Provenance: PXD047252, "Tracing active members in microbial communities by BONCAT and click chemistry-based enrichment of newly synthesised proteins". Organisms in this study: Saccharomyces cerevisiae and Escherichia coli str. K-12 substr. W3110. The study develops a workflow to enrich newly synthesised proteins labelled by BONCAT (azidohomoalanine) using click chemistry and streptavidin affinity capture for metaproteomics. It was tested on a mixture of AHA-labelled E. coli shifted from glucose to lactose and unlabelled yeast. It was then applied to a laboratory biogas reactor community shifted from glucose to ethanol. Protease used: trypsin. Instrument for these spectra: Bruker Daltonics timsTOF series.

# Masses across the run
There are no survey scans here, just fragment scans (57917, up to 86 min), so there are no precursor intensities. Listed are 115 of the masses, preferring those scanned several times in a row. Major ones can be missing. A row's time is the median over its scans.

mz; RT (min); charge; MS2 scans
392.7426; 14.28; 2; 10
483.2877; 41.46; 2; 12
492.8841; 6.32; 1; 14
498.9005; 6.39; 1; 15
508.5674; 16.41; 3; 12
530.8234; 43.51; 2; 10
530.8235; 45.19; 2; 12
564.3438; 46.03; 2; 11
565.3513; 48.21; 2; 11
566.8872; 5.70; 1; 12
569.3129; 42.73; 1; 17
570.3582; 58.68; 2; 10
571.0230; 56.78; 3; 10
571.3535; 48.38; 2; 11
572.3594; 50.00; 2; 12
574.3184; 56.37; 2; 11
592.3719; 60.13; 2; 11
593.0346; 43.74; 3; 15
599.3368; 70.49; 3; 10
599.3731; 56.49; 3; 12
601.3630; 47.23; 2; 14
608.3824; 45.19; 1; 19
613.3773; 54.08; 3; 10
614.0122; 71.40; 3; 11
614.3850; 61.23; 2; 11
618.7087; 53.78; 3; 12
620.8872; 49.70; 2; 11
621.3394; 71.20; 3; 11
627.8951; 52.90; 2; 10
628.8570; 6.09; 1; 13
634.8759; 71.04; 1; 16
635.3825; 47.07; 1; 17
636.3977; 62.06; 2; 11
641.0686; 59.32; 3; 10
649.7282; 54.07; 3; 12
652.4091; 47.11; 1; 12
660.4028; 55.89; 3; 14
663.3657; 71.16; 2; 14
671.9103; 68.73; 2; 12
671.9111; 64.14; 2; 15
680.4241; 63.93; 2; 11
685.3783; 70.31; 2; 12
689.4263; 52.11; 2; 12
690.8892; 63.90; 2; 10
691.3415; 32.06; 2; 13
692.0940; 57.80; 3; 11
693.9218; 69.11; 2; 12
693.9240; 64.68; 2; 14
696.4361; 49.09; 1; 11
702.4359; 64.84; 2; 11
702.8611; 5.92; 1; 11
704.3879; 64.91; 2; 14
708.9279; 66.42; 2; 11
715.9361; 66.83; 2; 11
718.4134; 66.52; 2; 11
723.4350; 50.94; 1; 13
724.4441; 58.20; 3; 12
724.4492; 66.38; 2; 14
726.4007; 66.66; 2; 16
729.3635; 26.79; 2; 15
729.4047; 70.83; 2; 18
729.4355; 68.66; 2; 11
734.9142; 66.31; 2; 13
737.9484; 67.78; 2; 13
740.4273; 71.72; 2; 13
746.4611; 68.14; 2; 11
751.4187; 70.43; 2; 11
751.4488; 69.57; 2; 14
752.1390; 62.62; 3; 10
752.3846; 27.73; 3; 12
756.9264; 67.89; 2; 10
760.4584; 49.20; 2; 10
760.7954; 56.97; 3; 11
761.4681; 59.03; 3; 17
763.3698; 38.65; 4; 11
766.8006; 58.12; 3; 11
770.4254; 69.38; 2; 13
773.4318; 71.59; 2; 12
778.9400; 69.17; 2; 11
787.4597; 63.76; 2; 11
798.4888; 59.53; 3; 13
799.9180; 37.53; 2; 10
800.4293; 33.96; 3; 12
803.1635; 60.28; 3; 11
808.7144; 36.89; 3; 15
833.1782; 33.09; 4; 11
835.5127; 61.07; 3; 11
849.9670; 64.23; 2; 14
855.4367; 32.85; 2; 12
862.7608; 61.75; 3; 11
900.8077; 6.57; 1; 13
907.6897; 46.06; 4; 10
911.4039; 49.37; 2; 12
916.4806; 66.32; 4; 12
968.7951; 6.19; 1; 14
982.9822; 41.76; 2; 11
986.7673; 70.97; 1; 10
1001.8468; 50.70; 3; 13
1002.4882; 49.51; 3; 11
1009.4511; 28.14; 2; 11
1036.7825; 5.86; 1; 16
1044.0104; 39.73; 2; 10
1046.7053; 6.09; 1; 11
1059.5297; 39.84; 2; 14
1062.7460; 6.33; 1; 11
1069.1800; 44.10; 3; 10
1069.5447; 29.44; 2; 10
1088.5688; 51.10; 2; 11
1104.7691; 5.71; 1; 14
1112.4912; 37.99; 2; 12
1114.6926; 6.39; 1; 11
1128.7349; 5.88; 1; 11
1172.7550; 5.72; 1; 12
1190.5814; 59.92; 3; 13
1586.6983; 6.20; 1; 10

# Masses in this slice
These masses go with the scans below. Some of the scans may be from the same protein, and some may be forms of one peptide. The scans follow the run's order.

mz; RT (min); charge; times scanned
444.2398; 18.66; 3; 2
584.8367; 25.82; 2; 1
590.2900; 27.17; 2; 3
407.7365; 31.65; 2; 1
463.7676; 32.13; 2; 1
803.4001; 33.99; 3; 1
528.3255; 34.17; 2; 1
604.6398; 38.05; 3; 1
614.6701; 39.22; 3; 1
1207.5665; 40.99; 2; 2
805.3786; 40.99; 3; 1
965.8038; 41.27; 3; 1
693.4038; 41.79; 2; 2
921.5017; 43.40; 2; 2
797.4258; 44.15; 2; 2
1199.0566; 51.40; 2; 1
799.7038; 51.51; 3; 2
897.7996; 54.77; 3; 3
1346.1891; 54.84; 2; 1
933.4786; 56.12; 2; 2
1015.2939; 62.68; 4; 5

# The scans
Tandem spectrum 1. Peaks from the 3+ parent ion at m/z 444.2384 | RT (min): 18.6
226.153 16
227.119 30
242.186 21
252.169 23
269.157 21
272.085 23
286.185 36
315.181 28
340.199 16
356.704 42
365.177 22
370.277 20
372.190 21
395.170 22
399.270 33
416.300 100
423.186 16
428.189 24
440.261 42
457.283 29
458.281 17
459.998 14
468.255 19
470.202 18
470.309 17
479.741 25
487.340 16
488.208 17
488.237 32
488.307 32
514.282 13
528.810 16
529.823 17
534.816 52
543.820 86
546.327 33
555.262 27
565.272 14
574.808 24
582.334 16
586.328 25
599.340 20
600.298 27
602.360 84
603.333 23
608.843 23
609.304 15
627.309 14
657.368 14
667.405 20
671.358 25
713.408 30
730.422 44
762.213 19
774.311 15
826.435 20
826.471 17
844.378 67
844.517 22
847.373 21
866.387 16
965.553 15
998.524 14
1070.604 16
Peak annotations:
- y3, 416.300
- y4, 487.340
- y5, 602.360
- y6, 730.422
- y9++, 543.820
- b4, 488.208
- b6++, 365.177
- b7, 844.378
- y2-NH3, 286.185
- y3-NH3, 399.270
- y4-NH3, 470.309
- y6-H2O++, 356.704
- y7-NH3, 826.471
- y9-H2O++, 534.816
- y10-H2O++, 599.340
- b4-H2O, 470.202
- internal LK, 242.186
Best candidate: DESRLQDALKR
Confidence: 99%

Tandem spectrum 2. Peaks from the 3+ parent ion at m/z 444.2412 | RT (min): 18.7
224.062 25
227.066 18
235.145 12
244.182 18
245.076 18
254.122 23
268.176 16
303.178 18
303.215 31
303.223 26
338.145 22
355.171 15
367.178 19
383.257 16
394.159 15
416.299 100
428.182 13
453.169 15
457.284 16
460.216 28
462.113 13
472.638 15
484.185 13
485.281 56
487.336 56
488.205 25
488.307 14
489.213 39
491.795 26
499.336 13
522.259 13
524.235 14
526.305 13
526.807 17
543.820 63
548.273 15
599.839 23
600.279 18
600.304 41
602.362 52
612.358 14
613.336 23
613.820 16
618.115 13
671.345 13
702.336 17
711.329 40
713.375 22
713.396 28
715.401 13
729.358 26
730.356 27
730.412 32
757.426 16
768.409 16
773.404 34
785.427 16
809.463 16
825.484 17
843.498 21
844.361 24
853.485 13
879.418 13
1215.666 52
Same precursor as scan 1 and at about the same time. Shared peaks include that scan's b4, y3, y4, y5, y6 and y9++.
Peak annotations:
- y2, 303.215
- y3, 416.299
- y4, 487.336
- y5, 602.362
- y6, 730.412
- y7, 843.498
- y9++, 543.820
- y10, 1215.666
- b2, 245.076
- b4, 488.205
- b6, 729.358
- y6-NH3, 713.396
- y7-H2O, 825.484
- y8-NH3++, 491.795
- y10-NH3++, 599.839
- b2-H2O, 227.066
- b6-H2O, 711.329
- a4, 460.216
- internal SRLQ, 485.281
Best candidate: DESRLQDALKR
Confidence: 99%

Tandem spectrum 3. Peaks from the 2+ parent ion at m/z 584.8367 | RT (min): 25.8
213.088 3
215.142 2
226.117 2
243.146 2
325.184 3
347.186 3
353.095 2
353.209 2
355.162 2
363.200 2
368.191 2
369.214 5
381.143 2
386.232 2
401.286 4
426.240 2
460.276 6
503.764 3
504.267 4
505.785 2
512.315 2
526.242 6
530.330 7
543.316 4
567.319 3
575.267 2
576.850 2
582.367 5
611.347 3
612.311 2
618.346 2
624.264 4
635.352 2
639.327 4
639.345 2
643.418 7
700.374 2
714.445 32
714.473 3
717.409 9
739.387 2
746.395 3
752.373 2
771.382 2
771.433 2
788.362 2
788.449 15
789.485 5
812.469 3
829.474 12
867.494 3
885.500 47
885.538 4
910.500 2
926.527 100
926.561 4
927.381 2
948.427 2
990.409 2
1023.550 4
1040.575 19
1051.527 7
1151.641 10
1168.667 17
Peak annotations:
- y3, 401.286
- y4, 530.330
- y5, 643.418
- y6, 714.445
- y7, 829.474
- y8, 926.527
- y9, 1040.575
- b2, 243.146
- b6, 639.345
- y4-H2O, 512.315
- y9-NH3, 1023.550
- b2-NH3, 226.117
- a6, 611.347
- prec, 1168.667
- internal PD, 213.088
Best candidate: KNPDALELIR
Confidence: 99%

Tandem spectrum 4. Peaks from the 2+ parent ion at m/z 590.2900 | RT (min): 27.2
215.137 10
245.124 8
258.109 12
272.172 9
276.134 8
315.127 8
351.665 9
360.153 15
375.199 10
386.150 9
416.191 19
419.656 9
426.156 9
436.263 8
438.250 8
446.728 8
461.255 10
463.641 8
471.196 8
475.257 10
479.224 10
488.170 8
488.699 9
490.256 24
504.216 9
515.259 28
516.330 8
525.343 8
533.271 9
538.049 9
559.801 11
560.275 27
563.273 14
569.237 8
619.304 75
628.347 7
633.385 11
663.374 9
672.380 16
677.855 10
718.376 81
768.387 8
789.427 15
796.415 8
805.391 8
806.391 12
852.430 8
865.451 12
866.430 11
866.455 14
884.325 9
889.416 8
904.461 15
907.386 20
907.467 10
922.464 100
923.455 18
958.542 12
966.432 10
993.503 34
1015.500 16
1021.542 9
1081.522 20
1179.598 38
Peak annotations:
- y4, 490.256
- y5, 619.304
- y6, 718.376
- y7, 865.451
- y8, 922.464
- y9, 993.503
- b3, 258.109
- b4, 315.127
- y3-NH3, 360.153
- y8-H2O, 904.461
- internal AGF, 276.134
Best candidate: GEAGFVELSDR
Confidence: 90%

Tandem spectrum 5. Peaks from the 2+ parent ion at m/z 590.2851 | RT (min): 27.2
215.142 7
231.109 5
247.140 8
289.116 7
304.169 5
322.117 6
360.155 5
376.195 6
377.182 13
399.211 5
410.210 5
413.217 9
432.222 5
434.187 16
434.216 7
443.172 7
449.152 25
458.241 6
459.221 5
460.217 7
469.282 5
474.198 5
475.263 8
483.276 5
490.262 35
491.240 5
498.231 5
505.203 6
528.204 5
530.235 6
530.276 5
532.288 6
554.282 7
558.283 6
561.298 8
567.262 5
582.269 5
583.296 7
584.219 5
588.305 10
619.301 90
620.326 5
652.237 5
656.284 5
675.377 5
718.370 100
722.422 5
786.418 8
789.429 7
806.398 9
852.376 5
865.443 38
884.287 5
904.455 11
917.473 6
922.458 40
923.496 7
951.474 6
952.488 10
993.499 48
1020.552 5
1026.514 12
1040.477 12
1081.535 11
Same precursor as scan 4 and at about the same time. Recurring here: scan 4's y4, y5, y6, y7, y8 and y9.
Peak annotations:
- y3, 377.182
- y4, 490.262
- y5, 619.301
- y6, 718.370
- y7, 865.443
- y8, 922.458
- y9, 993.499
- y3-NH3, 360.155
- y8-H2O, 904.455
Best candidate: GEAGFVELSDR
Confidence: 99%

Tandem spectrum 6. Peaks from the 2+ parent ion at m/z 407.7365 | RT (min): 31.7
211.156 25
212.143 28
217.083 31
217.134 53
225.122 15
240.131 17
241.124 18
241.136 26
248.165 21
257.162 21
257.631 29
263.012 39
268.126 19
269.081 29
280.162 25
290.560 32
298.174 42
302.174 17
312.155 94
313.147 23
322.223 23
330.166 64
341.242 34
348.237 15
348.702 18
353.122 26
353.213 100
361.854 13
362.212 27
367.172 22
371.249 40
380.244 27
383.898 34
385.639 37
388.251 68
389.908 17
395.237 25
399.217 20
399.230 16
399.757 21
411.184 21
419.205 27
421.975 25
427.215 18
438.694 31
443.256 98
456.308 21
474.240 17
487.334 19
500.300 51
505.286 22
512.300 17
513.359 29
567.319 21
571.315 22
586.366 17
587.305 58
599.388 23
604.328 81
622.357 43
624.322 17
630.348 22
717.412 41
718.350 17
Peak annotations:
- y3, 388.251
- y5, 604.328
- y6, 717.412
- b3, 298.174
- b4, 427.215
- y5-NH3, 587.305
- b3-H2O, 280.162
- prec-NH3++, 399.217
Best candidate: PLSELQK
Confidence: 90%

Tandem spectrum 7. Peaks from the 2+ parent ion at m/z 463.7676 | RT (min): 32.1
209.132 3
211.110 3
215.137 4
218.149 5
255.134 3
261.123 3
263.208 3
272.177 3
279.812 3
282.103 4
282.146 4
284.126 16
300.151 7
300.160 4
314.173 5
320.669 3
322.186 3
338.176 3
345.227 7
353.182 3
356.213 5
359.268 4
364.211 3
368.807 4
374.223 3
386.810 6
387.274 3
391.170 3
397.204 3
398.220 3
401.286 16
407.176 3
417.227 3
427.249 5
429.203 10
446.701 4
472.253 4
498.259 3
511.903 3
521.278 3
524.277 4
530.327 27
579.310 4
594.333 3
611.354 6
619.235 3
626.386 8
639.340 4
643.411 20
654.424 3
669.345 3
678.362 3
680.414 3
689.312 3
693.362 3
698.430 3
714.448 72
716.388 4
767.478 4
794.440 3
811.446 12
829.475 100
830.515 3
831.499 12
Against scan 3, this peptide measures about 242.14 Da lighter. Shared peaks include that scan's y3, y4, y5, y6 and y7. Moved by the same mass: scan 3's b6 to 397.204 (b4 here).
Peak annotations:
- y3, 401.286
- y4, 530.327
- y5, 643.411
- y6, 714.448
- y7, 829.475
- b3, 284.126
- b4, 397.204
- y5-NH3, 626.386
- internal ALE, 314.173
- internal LEL, 356.213
Best candidate: PDALELIR
Confidence: 99%

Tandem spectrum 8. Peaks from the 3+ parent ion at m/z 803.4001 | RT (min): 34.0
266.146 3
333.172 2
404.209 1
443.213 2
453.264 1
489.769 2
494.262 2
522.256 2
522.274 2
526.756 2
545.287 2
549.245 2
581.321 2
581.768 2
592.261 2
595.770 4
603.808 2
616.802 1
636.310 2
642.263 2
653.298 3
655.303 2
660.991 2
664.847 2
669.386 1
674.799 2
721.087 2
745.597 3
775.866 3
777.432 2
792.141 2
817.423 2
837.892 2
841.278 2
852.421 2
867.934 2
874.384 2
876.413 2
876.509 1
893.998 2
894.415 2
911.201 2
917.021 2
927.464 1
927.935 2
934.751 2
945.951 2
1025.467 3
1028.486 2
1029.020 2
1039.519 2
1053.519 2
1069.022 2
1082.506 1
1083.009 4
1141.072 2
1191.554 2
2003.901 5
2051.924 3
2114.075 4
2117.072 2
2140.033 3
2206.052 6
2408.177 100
Peak annotations:
- y3, 333.172
- b4, 453.264
- b5, 581.321
- b15++, 852.421
- y9-NH3, 1053.519
- y9-H2O++, 526.756
- y19-NH3++, 1082.506
- prec, 2408.177
Best candidate: ARPQQILESDAEDIHSWVEGK
Confidence: 60%

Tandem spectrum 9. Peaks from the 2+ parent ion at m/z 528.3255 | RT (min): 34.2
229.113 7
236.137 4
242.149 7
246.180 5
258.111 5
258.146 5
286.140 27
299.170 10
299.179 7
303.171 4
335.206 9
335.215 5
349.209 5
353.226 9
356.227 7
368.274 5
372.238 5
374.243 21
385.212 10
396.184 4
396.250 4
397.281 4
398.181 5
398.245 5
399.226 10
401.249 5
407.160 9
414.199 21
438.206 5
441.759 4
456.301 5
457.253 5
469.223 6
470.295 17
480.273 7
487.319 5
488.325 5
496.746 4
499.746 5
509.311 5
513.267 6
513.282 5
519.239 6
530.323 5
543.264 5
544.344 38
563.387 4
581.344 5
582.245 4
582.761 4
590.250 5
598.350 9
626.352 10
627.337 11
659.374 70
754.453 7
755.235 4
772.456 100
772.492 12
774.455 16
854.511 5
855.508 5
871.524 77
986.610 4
Peak annotations:
- y2, 246.180
- y3, 374.243
- y4, 487.319
- y5, 544.344
- y6, 659.374
- y7, 772.456
- y8, 871.524
- b4, 397.281
- y3-H2O, 356.227
- y4-NH3, 470.295
- y7-H2O, 754.453
- y8-NH3, 854.511
- internal IQ, 242.149
- internal LDG, 286.140
- internal GIQ, 299.170
- internal LDGI, 399.226
- internal DGIQ, 414.199
- y8-NH3 M+1, 855.508
Best candidate: ALVLDGIQVK
Confidence: 99%

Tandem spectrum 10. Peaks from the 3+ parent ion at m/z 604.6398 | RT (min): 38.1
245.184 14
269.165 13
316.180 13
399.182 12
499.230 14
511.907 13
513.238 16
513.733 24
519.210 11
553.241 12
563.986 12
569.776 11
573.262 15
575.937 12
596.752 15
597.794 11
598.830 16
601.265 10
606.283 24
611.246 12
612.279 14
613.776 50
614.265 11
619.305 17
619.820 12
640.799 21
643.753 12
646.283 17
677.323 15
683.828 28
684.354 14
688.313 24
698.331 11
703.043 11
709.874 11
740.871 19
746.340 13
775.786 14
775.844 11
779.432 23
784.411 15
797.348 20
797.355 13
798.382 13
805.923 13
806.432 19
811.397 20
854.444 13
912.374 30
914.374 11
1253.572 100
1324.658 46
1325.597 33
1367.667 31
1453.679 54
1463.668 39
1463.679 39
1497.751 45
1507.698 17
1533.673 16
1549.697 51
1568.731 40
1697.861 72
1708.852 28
Peak annotations:
- y2, 245.184
- y13, 1497.751
- y14++, 805.923
- y15, 1697.861
- b11++, 613.776
- b12, 1325.597
- y13-NH3++, 740.871
- b14-H2O, 1549.697
- b14-NH3++, 775.844
- y14++ M+1, 806.432
Best candidate: NSLDSVSDRDHVLELL
Confidence: 45%

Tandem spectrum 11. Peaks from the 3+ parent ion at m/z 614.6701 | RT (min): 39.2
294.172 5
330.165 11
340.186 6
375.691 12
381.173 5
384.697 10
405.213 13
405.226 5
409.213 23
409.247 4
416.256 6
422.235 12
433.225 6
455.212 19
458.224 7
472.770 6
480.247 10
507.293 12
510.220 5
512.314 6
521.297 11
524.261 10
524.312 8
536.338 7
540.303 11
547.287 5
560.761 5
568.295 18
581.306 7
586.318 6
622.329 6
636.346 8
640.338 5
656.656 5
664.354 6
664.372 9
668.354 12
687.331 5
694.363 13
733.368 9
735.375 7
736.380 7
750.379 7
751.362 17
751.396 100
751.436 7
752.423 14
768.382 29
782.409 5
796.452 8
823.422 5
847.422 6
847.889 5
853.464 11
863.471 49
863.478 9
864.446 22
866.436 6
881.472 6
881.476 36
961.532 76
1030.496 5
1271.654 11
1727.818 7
Peak annotations:
- y3, 422.235
- y5, 664.372
- y6, 751.396
- y8, 961.532
- b5, 524.312
- b7, 768.382
- b7++, 384.697
- b8, 881.472
- y3-NH3, 405.213
- y10-H2O++, 586.318
- b5-NH3, 507.293
- b6-NH3, 636.346
- b7-H2O, 750.379
- b7-NH3, 751.362
- b7-H2O++, 375.691
- b8-H2O, 863.471
- b8-NH3, 864.446
- b11-NH3++, 581.306
- internal LSE, 330.165
- internal PLE, 340.186
- internal PLED, 455.212
- internal SELQ, 458.224
- internal PLSEL, 540.303
- internal PLEDL, 568.295
Best candidate: QGKPLEDLPLSELQKF
Confidence: 90%

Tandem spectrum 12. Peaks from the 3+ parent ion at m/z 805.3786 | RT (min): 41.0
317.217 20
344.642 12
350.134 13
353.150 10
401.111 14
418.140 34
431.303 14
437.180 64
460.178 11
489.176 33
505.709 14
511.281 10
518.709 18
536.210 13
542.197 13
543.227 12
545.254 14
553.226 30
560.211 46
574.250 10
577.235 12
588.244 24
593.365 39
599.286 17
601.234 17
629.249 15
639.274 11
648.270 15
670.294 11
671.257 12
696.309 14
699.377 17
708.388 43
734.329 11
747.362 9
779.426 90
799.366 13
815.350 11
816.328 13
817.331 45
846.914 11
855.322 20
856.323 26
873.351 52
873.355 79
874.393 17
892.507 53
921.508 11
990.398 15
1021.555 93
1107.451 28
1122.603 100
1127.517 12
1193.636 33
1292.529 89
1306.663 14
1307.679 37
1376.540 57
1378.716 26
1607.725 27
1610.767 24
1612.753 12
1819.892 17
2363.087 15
Peak annotations:
- y3, 317.217
- y5, 593.365
- y6, 708.388
- y7, 779.426
- y8, 892.507
- y9, 1021.555
- y9++, 511.281
- y10, 1122.603
- y11, 1193.636
- y12, 1307.679
- y13, 1378.716
- b3, 418.140
- b4, 489.176
- b5, 560.211
- b7, 816.328
- b8, 873.351
- b10, 1107.451
- b12, 1292.529
- b3-NH3, 401.111
- b5-H2O, 542.197
- b8-NH3, 856.323
- b13-NH3, 1376.540
- prec-H2O+++, 799.366
- internal ADY, 350.134
Best candidate: C[Carbamidomethyl]QEAAQQGYANATELADYLVAK
Confidence: 99%

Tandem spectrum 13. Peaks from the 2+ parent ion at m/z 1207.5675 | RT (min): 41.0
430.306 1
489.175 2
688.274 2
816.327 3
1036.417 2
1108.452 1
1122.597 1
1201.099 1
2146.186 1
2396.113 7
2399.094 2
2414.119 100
The same neutral mass as scan 12, in a different charge state and at about the same time. The peaks in common include scan 12's b4, b7 and y10.
Peak annotations:
- y4, 430.306
- y10, 1122.597
- b4, 489.175
- b6, 688.274
- b7, 816.327
- b9, 1036.417
- prec, 2414.119
Best candidate: C[Carbamidomethyl]QEAAQQGYANATELADYLVAK
Confidence: 90%

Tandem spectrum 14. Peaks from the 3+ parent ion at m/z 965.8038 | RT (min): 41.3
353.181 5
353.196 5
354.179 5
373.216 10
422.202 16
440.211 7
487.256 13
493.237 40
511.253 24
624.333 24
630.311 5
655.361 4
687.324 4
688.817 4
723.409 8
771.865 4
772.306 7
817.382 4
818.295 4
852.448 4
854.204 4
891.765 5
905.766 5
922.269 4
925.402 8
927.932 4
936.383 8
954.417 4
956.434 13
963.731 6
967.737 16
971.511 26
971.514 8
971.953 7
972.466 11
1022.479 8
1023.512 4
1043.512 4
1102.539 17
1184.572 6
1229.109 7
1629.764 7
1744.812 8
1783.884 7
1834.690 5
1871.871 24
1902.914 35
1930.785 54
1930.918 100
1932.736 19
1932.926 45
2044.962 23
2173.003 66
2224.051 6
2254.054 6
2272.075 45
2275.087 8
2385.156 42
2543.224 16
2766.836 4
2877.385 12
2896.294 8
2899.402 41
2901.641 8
Peak annotations:
- y8, 971.511
- y9, 1102.539
- y14, 1629.764
- y16, 1871.871
- y17++, 971.953
- y18++, 1022.479
- y19, 2173.003
- y20, 2272.075
- y21, 2385.156
- y23, 2543.224
- b3, 353.181
- b4, 440.211
- b5, 511.253
- b6, 624.333
- b7, 723.409
- b8, 852.448
- y10-NH3, 1184.572
- y16-NH3++, 927.932
- y20-H2O, 2254.054
- b4-H2O, 422.202
- b5-H2O, 493.237
- b21-H2O, 2224.051
Best candidate: [Gln->pyro-Glu]-QLQSALVETAQNNQDAVMPGYTHLQR
Confidence: 90%

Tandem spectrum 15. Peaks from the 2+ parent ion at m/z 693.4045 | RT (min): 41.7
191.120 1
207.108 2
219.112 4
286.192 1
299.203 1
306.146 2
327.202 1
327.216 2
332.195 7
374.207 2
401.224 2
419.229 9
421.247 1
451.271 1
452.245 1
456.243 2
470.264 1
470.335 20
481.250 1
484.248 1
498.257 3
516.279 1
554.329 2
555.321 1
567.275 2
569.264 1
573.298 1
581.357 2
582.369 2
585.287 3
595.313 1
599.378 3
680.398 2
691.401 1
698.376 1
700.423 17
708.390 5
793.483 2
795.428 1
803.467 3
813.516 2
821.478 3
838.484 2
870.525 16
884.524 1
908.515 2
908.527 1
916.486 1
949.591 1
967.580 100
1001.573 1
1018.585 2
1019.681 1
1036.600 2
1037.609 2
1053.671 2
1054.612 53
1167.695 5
Peak annotations:
- y4, 470.335
- y5, 599.378
- y6, 700.423
- y7, 813.516
- y8, 870.525
- y9, 967.580
- y10, 1054.612
- y11, 1167.695
- b2, 219.112
- b3, 332.195
- b4, 419.229
- b5, 516.279
- b6, 573.298
- b9, 916.486
- y5-H2O, 581.357
- y10-H2O, 1036.600
- b4-H2O, 401.224
- a2, 191.120
- internal PGLTE, 498.257
- y10-H2O M+1, 1037.609
Best candidate: FAISPGLTEPLLK
Confidence: 99%

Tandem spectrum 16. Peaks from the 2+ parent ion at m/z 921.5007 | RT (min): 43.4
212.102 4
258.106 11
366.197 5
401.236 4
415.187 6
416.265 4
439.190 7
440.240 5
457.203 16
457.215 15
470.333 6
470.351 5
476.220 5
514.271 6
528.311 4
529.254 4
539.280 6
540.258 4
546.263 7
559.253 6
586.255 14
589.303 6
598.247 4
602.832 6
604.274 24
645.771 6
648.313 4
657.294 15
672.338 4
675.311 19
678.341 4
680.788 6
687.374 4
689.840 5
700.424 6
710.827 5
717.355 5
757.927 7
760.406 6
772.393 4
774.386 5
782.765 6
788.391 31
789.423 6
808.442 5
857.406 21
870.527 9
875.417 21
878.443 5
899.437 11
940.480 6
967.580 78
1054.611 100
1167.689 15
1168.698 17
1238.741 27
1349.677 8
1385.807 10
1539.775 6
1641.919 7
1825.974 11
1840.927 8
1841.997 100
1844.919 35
Relative to scan 15, the neutral mass is about 456.19 Da heavier. Shared peaks include scan 15's y4, y6, y8, y9, y10 and y11. Shifted by that mass: that scan's b2 to 675.311 (b7 here), b3 to 788.391 (b8 here), b4 to 875.417 (b9 here).
Peak annotations:
- y4, 470.333
- y6, 700.424
- y8, 870.527
- y9, 967.580
- y10, 1054.611
- y11, 1167.689
- y12, 1238.741
- y13, 1385.807
- y16, 1641.919
- b3, 258.106
- b5, 457.203
- b6, 604.274
- b7, 675.311
- b8, 788.391
- b9, 875.417
- b5-H2O, 439.190
- b6-H2O, 586.255
- b7-H2O, 657.294
- b9-H2O, 857.406
- prec, 1841.997
- y11 M+1, 1168.698
Best candidate: EAGAQFAISPGLTEPLLK
Confidence: 99%

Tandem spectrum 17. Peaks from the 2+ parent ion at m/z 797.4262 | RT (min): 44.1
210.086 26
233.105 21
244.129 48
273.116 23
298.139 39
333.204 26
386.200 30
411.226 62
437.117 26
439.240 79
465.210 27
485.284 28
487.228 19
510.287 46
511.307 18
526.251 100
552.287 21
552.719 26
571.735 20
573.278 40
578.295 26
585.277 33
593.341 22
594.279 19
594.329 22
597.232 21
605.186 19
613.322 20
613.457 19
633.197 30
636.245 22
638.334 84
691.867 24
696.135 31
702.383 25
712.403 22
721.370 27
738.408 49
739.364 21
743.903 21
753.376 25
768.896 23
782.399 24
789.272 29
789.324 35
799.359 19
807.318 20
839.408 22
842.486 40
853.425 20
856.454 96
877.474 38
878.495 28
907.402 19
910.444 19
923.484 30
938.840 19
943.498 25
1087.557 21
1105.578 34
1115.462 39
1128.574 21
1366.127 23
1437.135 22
Peak annotations: no assignments
Best candidate: no peptide assigned

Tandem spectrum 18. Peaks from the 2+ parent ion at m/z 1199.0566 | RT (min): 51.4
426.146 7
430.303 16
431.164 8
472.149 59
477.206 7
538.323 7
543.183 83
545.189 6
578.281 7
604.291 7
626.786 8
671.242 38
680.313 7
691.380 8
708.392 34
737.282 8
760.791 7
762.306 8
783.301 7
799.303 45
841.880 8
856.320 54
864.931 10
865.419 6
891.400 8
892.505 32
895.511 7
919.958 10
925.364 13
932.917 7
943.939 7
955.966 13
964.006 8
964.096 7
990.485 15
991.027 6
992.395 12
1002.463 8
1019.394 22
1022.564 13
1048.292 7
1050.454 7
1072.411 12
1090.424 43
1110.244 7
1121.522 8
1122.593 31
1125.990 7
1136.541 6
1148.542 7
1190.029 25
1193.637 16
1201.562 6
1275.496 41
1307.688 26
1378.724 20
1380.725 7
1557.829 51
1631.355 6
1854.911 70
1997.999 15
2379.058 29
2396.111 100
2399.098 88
Relative to scan 12, the neutral mass is about 17.02 Da lighter. Shared peaks include that scan's y6, y8, y10, y11, y12 and y13. Shifted by that mass: that scan's b4 to 472.149, b5 to 543.183, b7 to 799.303, b8 to 856.320, b10 to 1090.424.
Peak annotations:
- y4, 430.303
- y6, 708.392
- y8, 892.505
- y10, 1122.593
- y11, 1193.637
- y12, 1307.688
- y13, 1378.724
- y17, 1854.911
- b4, 472.149
- b5, 543.183
- b6, 671.242
- b7, 799.303
- b8, 856.320
- b9, 1019.394
- b10, 1090.424
- b12, 1275.496
- y6-NH3, 691.380
- y19-NH3++, 990.485
- b10-H2O, 1072.411
- prec-H2O++, 1190.029
- internal QQGY, 477.206
Best candidate: C[Carbamidomethyl]Q[Ammonia-loss]EAAQQGYANATELADYLVAK
Confidence: 65%

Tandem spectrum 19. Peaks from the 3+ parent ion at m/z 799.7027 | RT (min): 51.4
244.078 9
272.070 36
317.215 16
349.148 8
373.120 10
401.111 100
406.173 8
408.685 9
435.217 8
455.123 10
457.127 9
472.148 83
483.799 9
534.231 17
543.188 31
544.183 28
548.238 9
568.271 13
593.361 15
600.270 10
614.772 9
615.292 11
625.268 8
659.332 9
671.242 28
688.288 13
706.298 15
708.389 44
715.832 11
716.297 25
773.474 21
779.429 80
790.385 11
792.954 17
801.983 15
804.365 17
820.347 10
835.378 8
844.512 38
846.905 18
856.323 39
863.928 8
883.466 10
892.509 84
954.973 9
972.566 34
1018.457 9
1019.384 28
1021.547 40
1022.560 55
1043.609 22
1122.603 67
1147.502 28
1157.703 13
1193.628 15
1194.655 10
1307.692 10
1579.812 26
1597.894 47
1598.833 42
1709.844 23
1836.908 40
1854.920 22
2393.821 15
Compared with scan 12, the neutral mass is about 17.03 Da lighter. Recurring here: scan 12's y5, y6, y7, y8, y9, y10, y11 and y12. Moved by the same mass: scan 12's b3 to 401.111, b4 to 472.148, b5 to 543.188, b8 to 856.323.
Peak annotations:
- y3, 317.215
- y5, 593.361
- y6, 708.389
- y7, 779.429
- y8, 892.509
- y9, 1021.547
- y10, 1122.603
- y11, 1193.628
- y12, 1307.692
- y15, 1598.833
- y16++, 863.928
- y17, 1854.920
- b2, 272.070
- b3, 401.111
- b4, 472.148
- b5, 543.188
- b6, 671.242
- b8, 856.323
- b9, 1019.384
- y16-NH3, 1709.844
- y17-H2O, 1836.908
- y18-NH3++, 954.973
- b4-NH3, 455.123
- a2, 244.078
- a3, 373.120
- internal QGY, 349.148
- internal GYAN, 406.173
Best candidate: C[Carbamidomethyl]Q[Ammonia-loss]EAAQQGYANATELADYLVAK
Confidence: 75%

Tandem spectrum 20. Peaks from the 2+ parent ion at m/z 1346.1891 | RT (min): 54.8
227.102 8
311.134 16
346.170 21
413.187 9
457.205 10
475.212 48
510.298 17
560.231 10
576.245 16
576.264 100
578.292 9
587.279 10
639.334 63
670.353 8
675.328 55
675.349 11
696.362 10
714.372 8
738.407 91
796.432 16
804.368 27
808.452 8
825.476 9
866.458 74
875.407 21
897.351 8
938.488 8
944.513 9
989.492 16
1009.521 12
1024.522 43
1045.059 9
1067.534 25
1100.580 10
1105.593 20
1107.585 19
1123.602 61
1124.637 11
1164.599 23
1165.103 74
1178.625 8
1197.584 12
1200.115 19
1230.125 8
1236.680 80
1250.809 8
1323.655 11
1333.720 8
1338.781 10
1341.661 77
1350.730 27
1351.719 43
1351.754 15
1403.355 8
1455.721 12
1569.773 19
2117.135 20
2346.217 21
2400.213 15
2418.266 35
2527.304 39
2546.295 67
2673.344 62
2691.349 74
Peak annotations:
- y4, 346.170
- y5, 475.212
- y6, 576.264
- y7, 675.328
- y8, 804.368
- y9, 875.407
- y13, 1341.661
- y14, 1455.721
- b6, 639.334
- b7, 738.407
- b9, 866.458
- b11, 1024.522
- b12, 1123.602
- b13, 1236.680
- b14, 1350.730
- b23, 2346.217
- y5-H2O, 457.205
- y13-H2O, 1323.655
- b12-H2O, 1105.593
- b14-NH3, 1333.720
- b24-NH3, 2400.213
- b26-H2O, 2527.304
- internal PE, 227.102
Best candidate: EVPEAIVGAGTVLNPQQLAEVTEAGAQ
Confidence: 95%

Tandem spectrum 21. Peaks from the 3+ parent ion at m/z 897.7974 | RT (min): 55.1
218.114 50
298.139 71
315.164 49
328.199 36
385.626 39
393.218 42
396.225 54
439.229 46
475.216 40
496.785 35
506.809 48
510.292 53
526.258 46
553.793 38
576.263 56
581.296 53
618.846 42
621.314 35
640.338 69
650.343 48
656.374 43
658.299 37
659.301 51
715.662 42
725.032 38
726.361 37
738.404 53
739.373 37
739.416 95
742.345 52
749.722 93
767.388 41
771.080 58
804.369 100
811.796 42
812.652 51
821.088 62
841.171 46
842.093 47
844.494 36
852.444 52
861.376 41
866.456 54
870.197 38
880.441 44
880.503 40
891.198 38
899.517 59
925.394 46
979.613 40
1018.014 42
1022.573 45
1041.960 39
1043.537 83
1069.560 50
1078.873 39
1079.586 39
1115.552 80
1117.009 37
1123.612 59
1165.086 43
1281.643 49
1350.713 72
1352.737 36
The same neutral mass as scan 20, in a different charge state and at about the same time. The peaks in common include that scan's b7, b9, b12, b14, y5, y6 and y8.
Peak annotations:
- y2, 218.114
- y5, 475.216
- y6, 576.263
- y8, 804.369
- b5, 526.258
- b7, 738.404
- b9, 866.456
- b12, 1123.612
- b14, 1350.713
- y7-NH3, 658.299
- b6-H2O, 621.314
Best candidate: EVPEAIVGAGTVLNPQQLAEVTEAGAQ
Confidence: 90%

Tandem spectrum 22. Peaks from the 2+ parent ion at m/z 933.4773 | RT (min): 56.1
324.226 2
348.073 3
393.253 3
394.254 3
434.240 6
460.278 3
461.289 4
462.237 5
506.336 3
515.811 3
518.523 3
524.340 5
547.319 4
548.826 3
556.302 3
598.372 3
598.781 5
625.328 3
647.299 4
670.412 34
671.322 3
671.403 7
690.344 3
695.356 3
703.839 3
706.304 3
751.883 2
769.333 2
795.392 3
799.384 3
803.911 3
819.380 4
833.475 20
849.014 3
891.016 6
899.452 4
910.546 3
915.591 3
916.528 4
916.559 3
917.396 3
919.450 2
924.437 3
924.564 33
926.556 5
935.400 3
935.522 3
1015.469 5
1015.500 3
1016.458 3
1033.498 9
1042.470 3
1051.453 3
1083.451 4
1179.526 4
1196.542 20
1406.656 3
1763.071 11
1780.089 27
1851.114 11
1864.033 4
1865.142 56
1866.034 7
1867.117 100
Peak annotations:
- y4, 460.278
- y6, 670.412
- y7, 833.475
- b4, 462.237
- b6, 690.344
- b7, 819.380
- b9, 1033.498
- b10, 1196.542
- b12, 1406.656
- b8-NH3, 917.396
- b9-H2O, 1015.469
- b9-NH3, 1016.458
- b10-NH3, 1179.526
- a4, 434.240
- internal PIL, 324.226
- internal PILSL, 524.340
Best candidate: FSQVIDEDVYPILSLQ
Confidence: 90%

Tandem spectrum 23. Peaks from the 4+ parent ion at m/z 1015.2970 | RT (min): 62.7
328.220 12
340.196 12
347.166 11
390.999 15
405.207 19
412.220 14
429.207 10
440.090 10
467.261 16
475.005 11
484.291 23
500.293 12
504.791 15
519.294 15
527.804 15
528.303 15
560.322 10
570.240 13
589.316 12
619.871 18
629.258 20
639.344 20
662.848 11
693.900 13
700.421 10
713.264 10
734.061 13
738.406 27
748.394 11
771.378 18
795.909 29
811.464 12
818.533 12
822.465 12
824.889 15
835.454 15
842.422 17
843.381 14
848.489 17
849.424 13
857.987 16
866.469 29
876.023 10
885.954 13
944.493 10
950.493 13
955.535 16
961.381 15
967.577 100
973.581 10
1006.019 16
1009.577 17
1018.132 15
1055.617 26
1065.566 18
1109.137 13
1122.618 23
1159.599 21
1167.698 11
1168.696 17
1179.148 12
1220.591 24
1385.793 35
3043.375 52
Compared with scan 20, the neutral mass is about 1366.80 Da heavier. The peaks in common include scan 20's b6, b7 and b9.
Peak annotations:
- y6, 700.421
- y9, 967.577
- y9++, 484.291
- y10++, 527.804
- y11, 1167.698
- y12++, 619.871
- y13, 1385.793
- b6, 639.344
- b7, 738.406
- b9, 866.469
- y10-NH3++, 519.294
- internal PQQL, 467.261
- y10++ M+1, 528.303
Best candidate: EVPEAIVGAGTVLNPQQLAEVTEAGAQFAISPGLTEPLLK
Confidence: 60%

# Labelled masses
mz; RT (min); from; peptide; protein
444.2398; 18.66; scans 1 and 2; DESRLQDALKR; argH
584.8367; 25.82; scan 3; KNPDALELIR; argH
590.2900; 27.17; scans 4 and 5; GEAGFVELSDR; argH
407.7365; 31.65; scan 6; PLSELQK; argH
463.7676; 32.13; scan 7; PDALELIR; argH
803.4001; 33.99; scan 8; ARPQQILESDAEDIHSWVEGK (uncertain); argH, if the peptide is right
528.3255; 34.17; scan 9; ALVLDGIQVK; argH
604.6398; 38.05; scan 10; NSLDSVSDRDHVLELL (only a guess); argH, if the peptide is right
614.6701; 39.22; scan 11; QGKPLEDLPLSELQKF; argH
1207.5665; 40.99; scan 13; C[Carbamidomethyl]QEAAQQGYANATELADYLVAK; argH
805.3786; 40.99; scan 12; C[Carbamidomethyl]QEAAQQGYANATELADYLVAK; argH
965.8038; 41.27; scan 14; [Gln->pyro-Glu]-QLQSALVETAQNNQDAVMPGYTHLQR; argH
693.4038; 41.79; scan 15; FAISPGLTEPLLK; eda
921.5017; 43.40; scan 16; EAGAQFAISPGLTEPLLK; eda
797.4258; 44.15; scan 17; not assigned; -
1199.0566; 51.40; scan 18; C[Carbamidomethyl]Q[Ammonia-loss]EAAQQGYANATELADYLVAK (uncertain); argH, if the peptide is right
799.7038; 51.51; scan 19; C[Carbamidomethyl]Q[Ammonia-loss]EAAQQGYANATELADYLVAK (uncertain); argH, if the peptide is right
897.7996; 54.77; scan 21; EVPEAIVGAGTVLNPQQLAEVTEAGAQ; eda
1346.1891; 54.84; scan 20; EVPEAIVGAGTVLNPQQLAEVTEAGAQ; eda
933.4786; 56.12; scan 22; FSQVIDEDVYPILSLQ; argH
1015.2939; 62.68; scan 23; EVPEAIVGAGTVLNPQQLAEVTEAGAQFAISPGLTEPLLK (uncertain); eda, if the peptide is right

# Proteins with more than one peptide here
- Scans 1, 2, 3, 4, 5, 6, 7, 9, 11, 12, 13, 14 and 22: 10 peptides of Argininosuccinate lyase (argH, P11447). These scans cover residues 134-159, 179-189, 262-272, 284-293, 343-352, 356-377 and 398-428 of its 457 residues. Scans 8, 10, 18 and 19 may belong here too.
- Scans 15, 16, 20 and 21: 3 peptides of KHG/KDPG aldolase (eda, P0A957). These scans cover residues 63-102 of its 213 residues. Scan 23 may belong here too.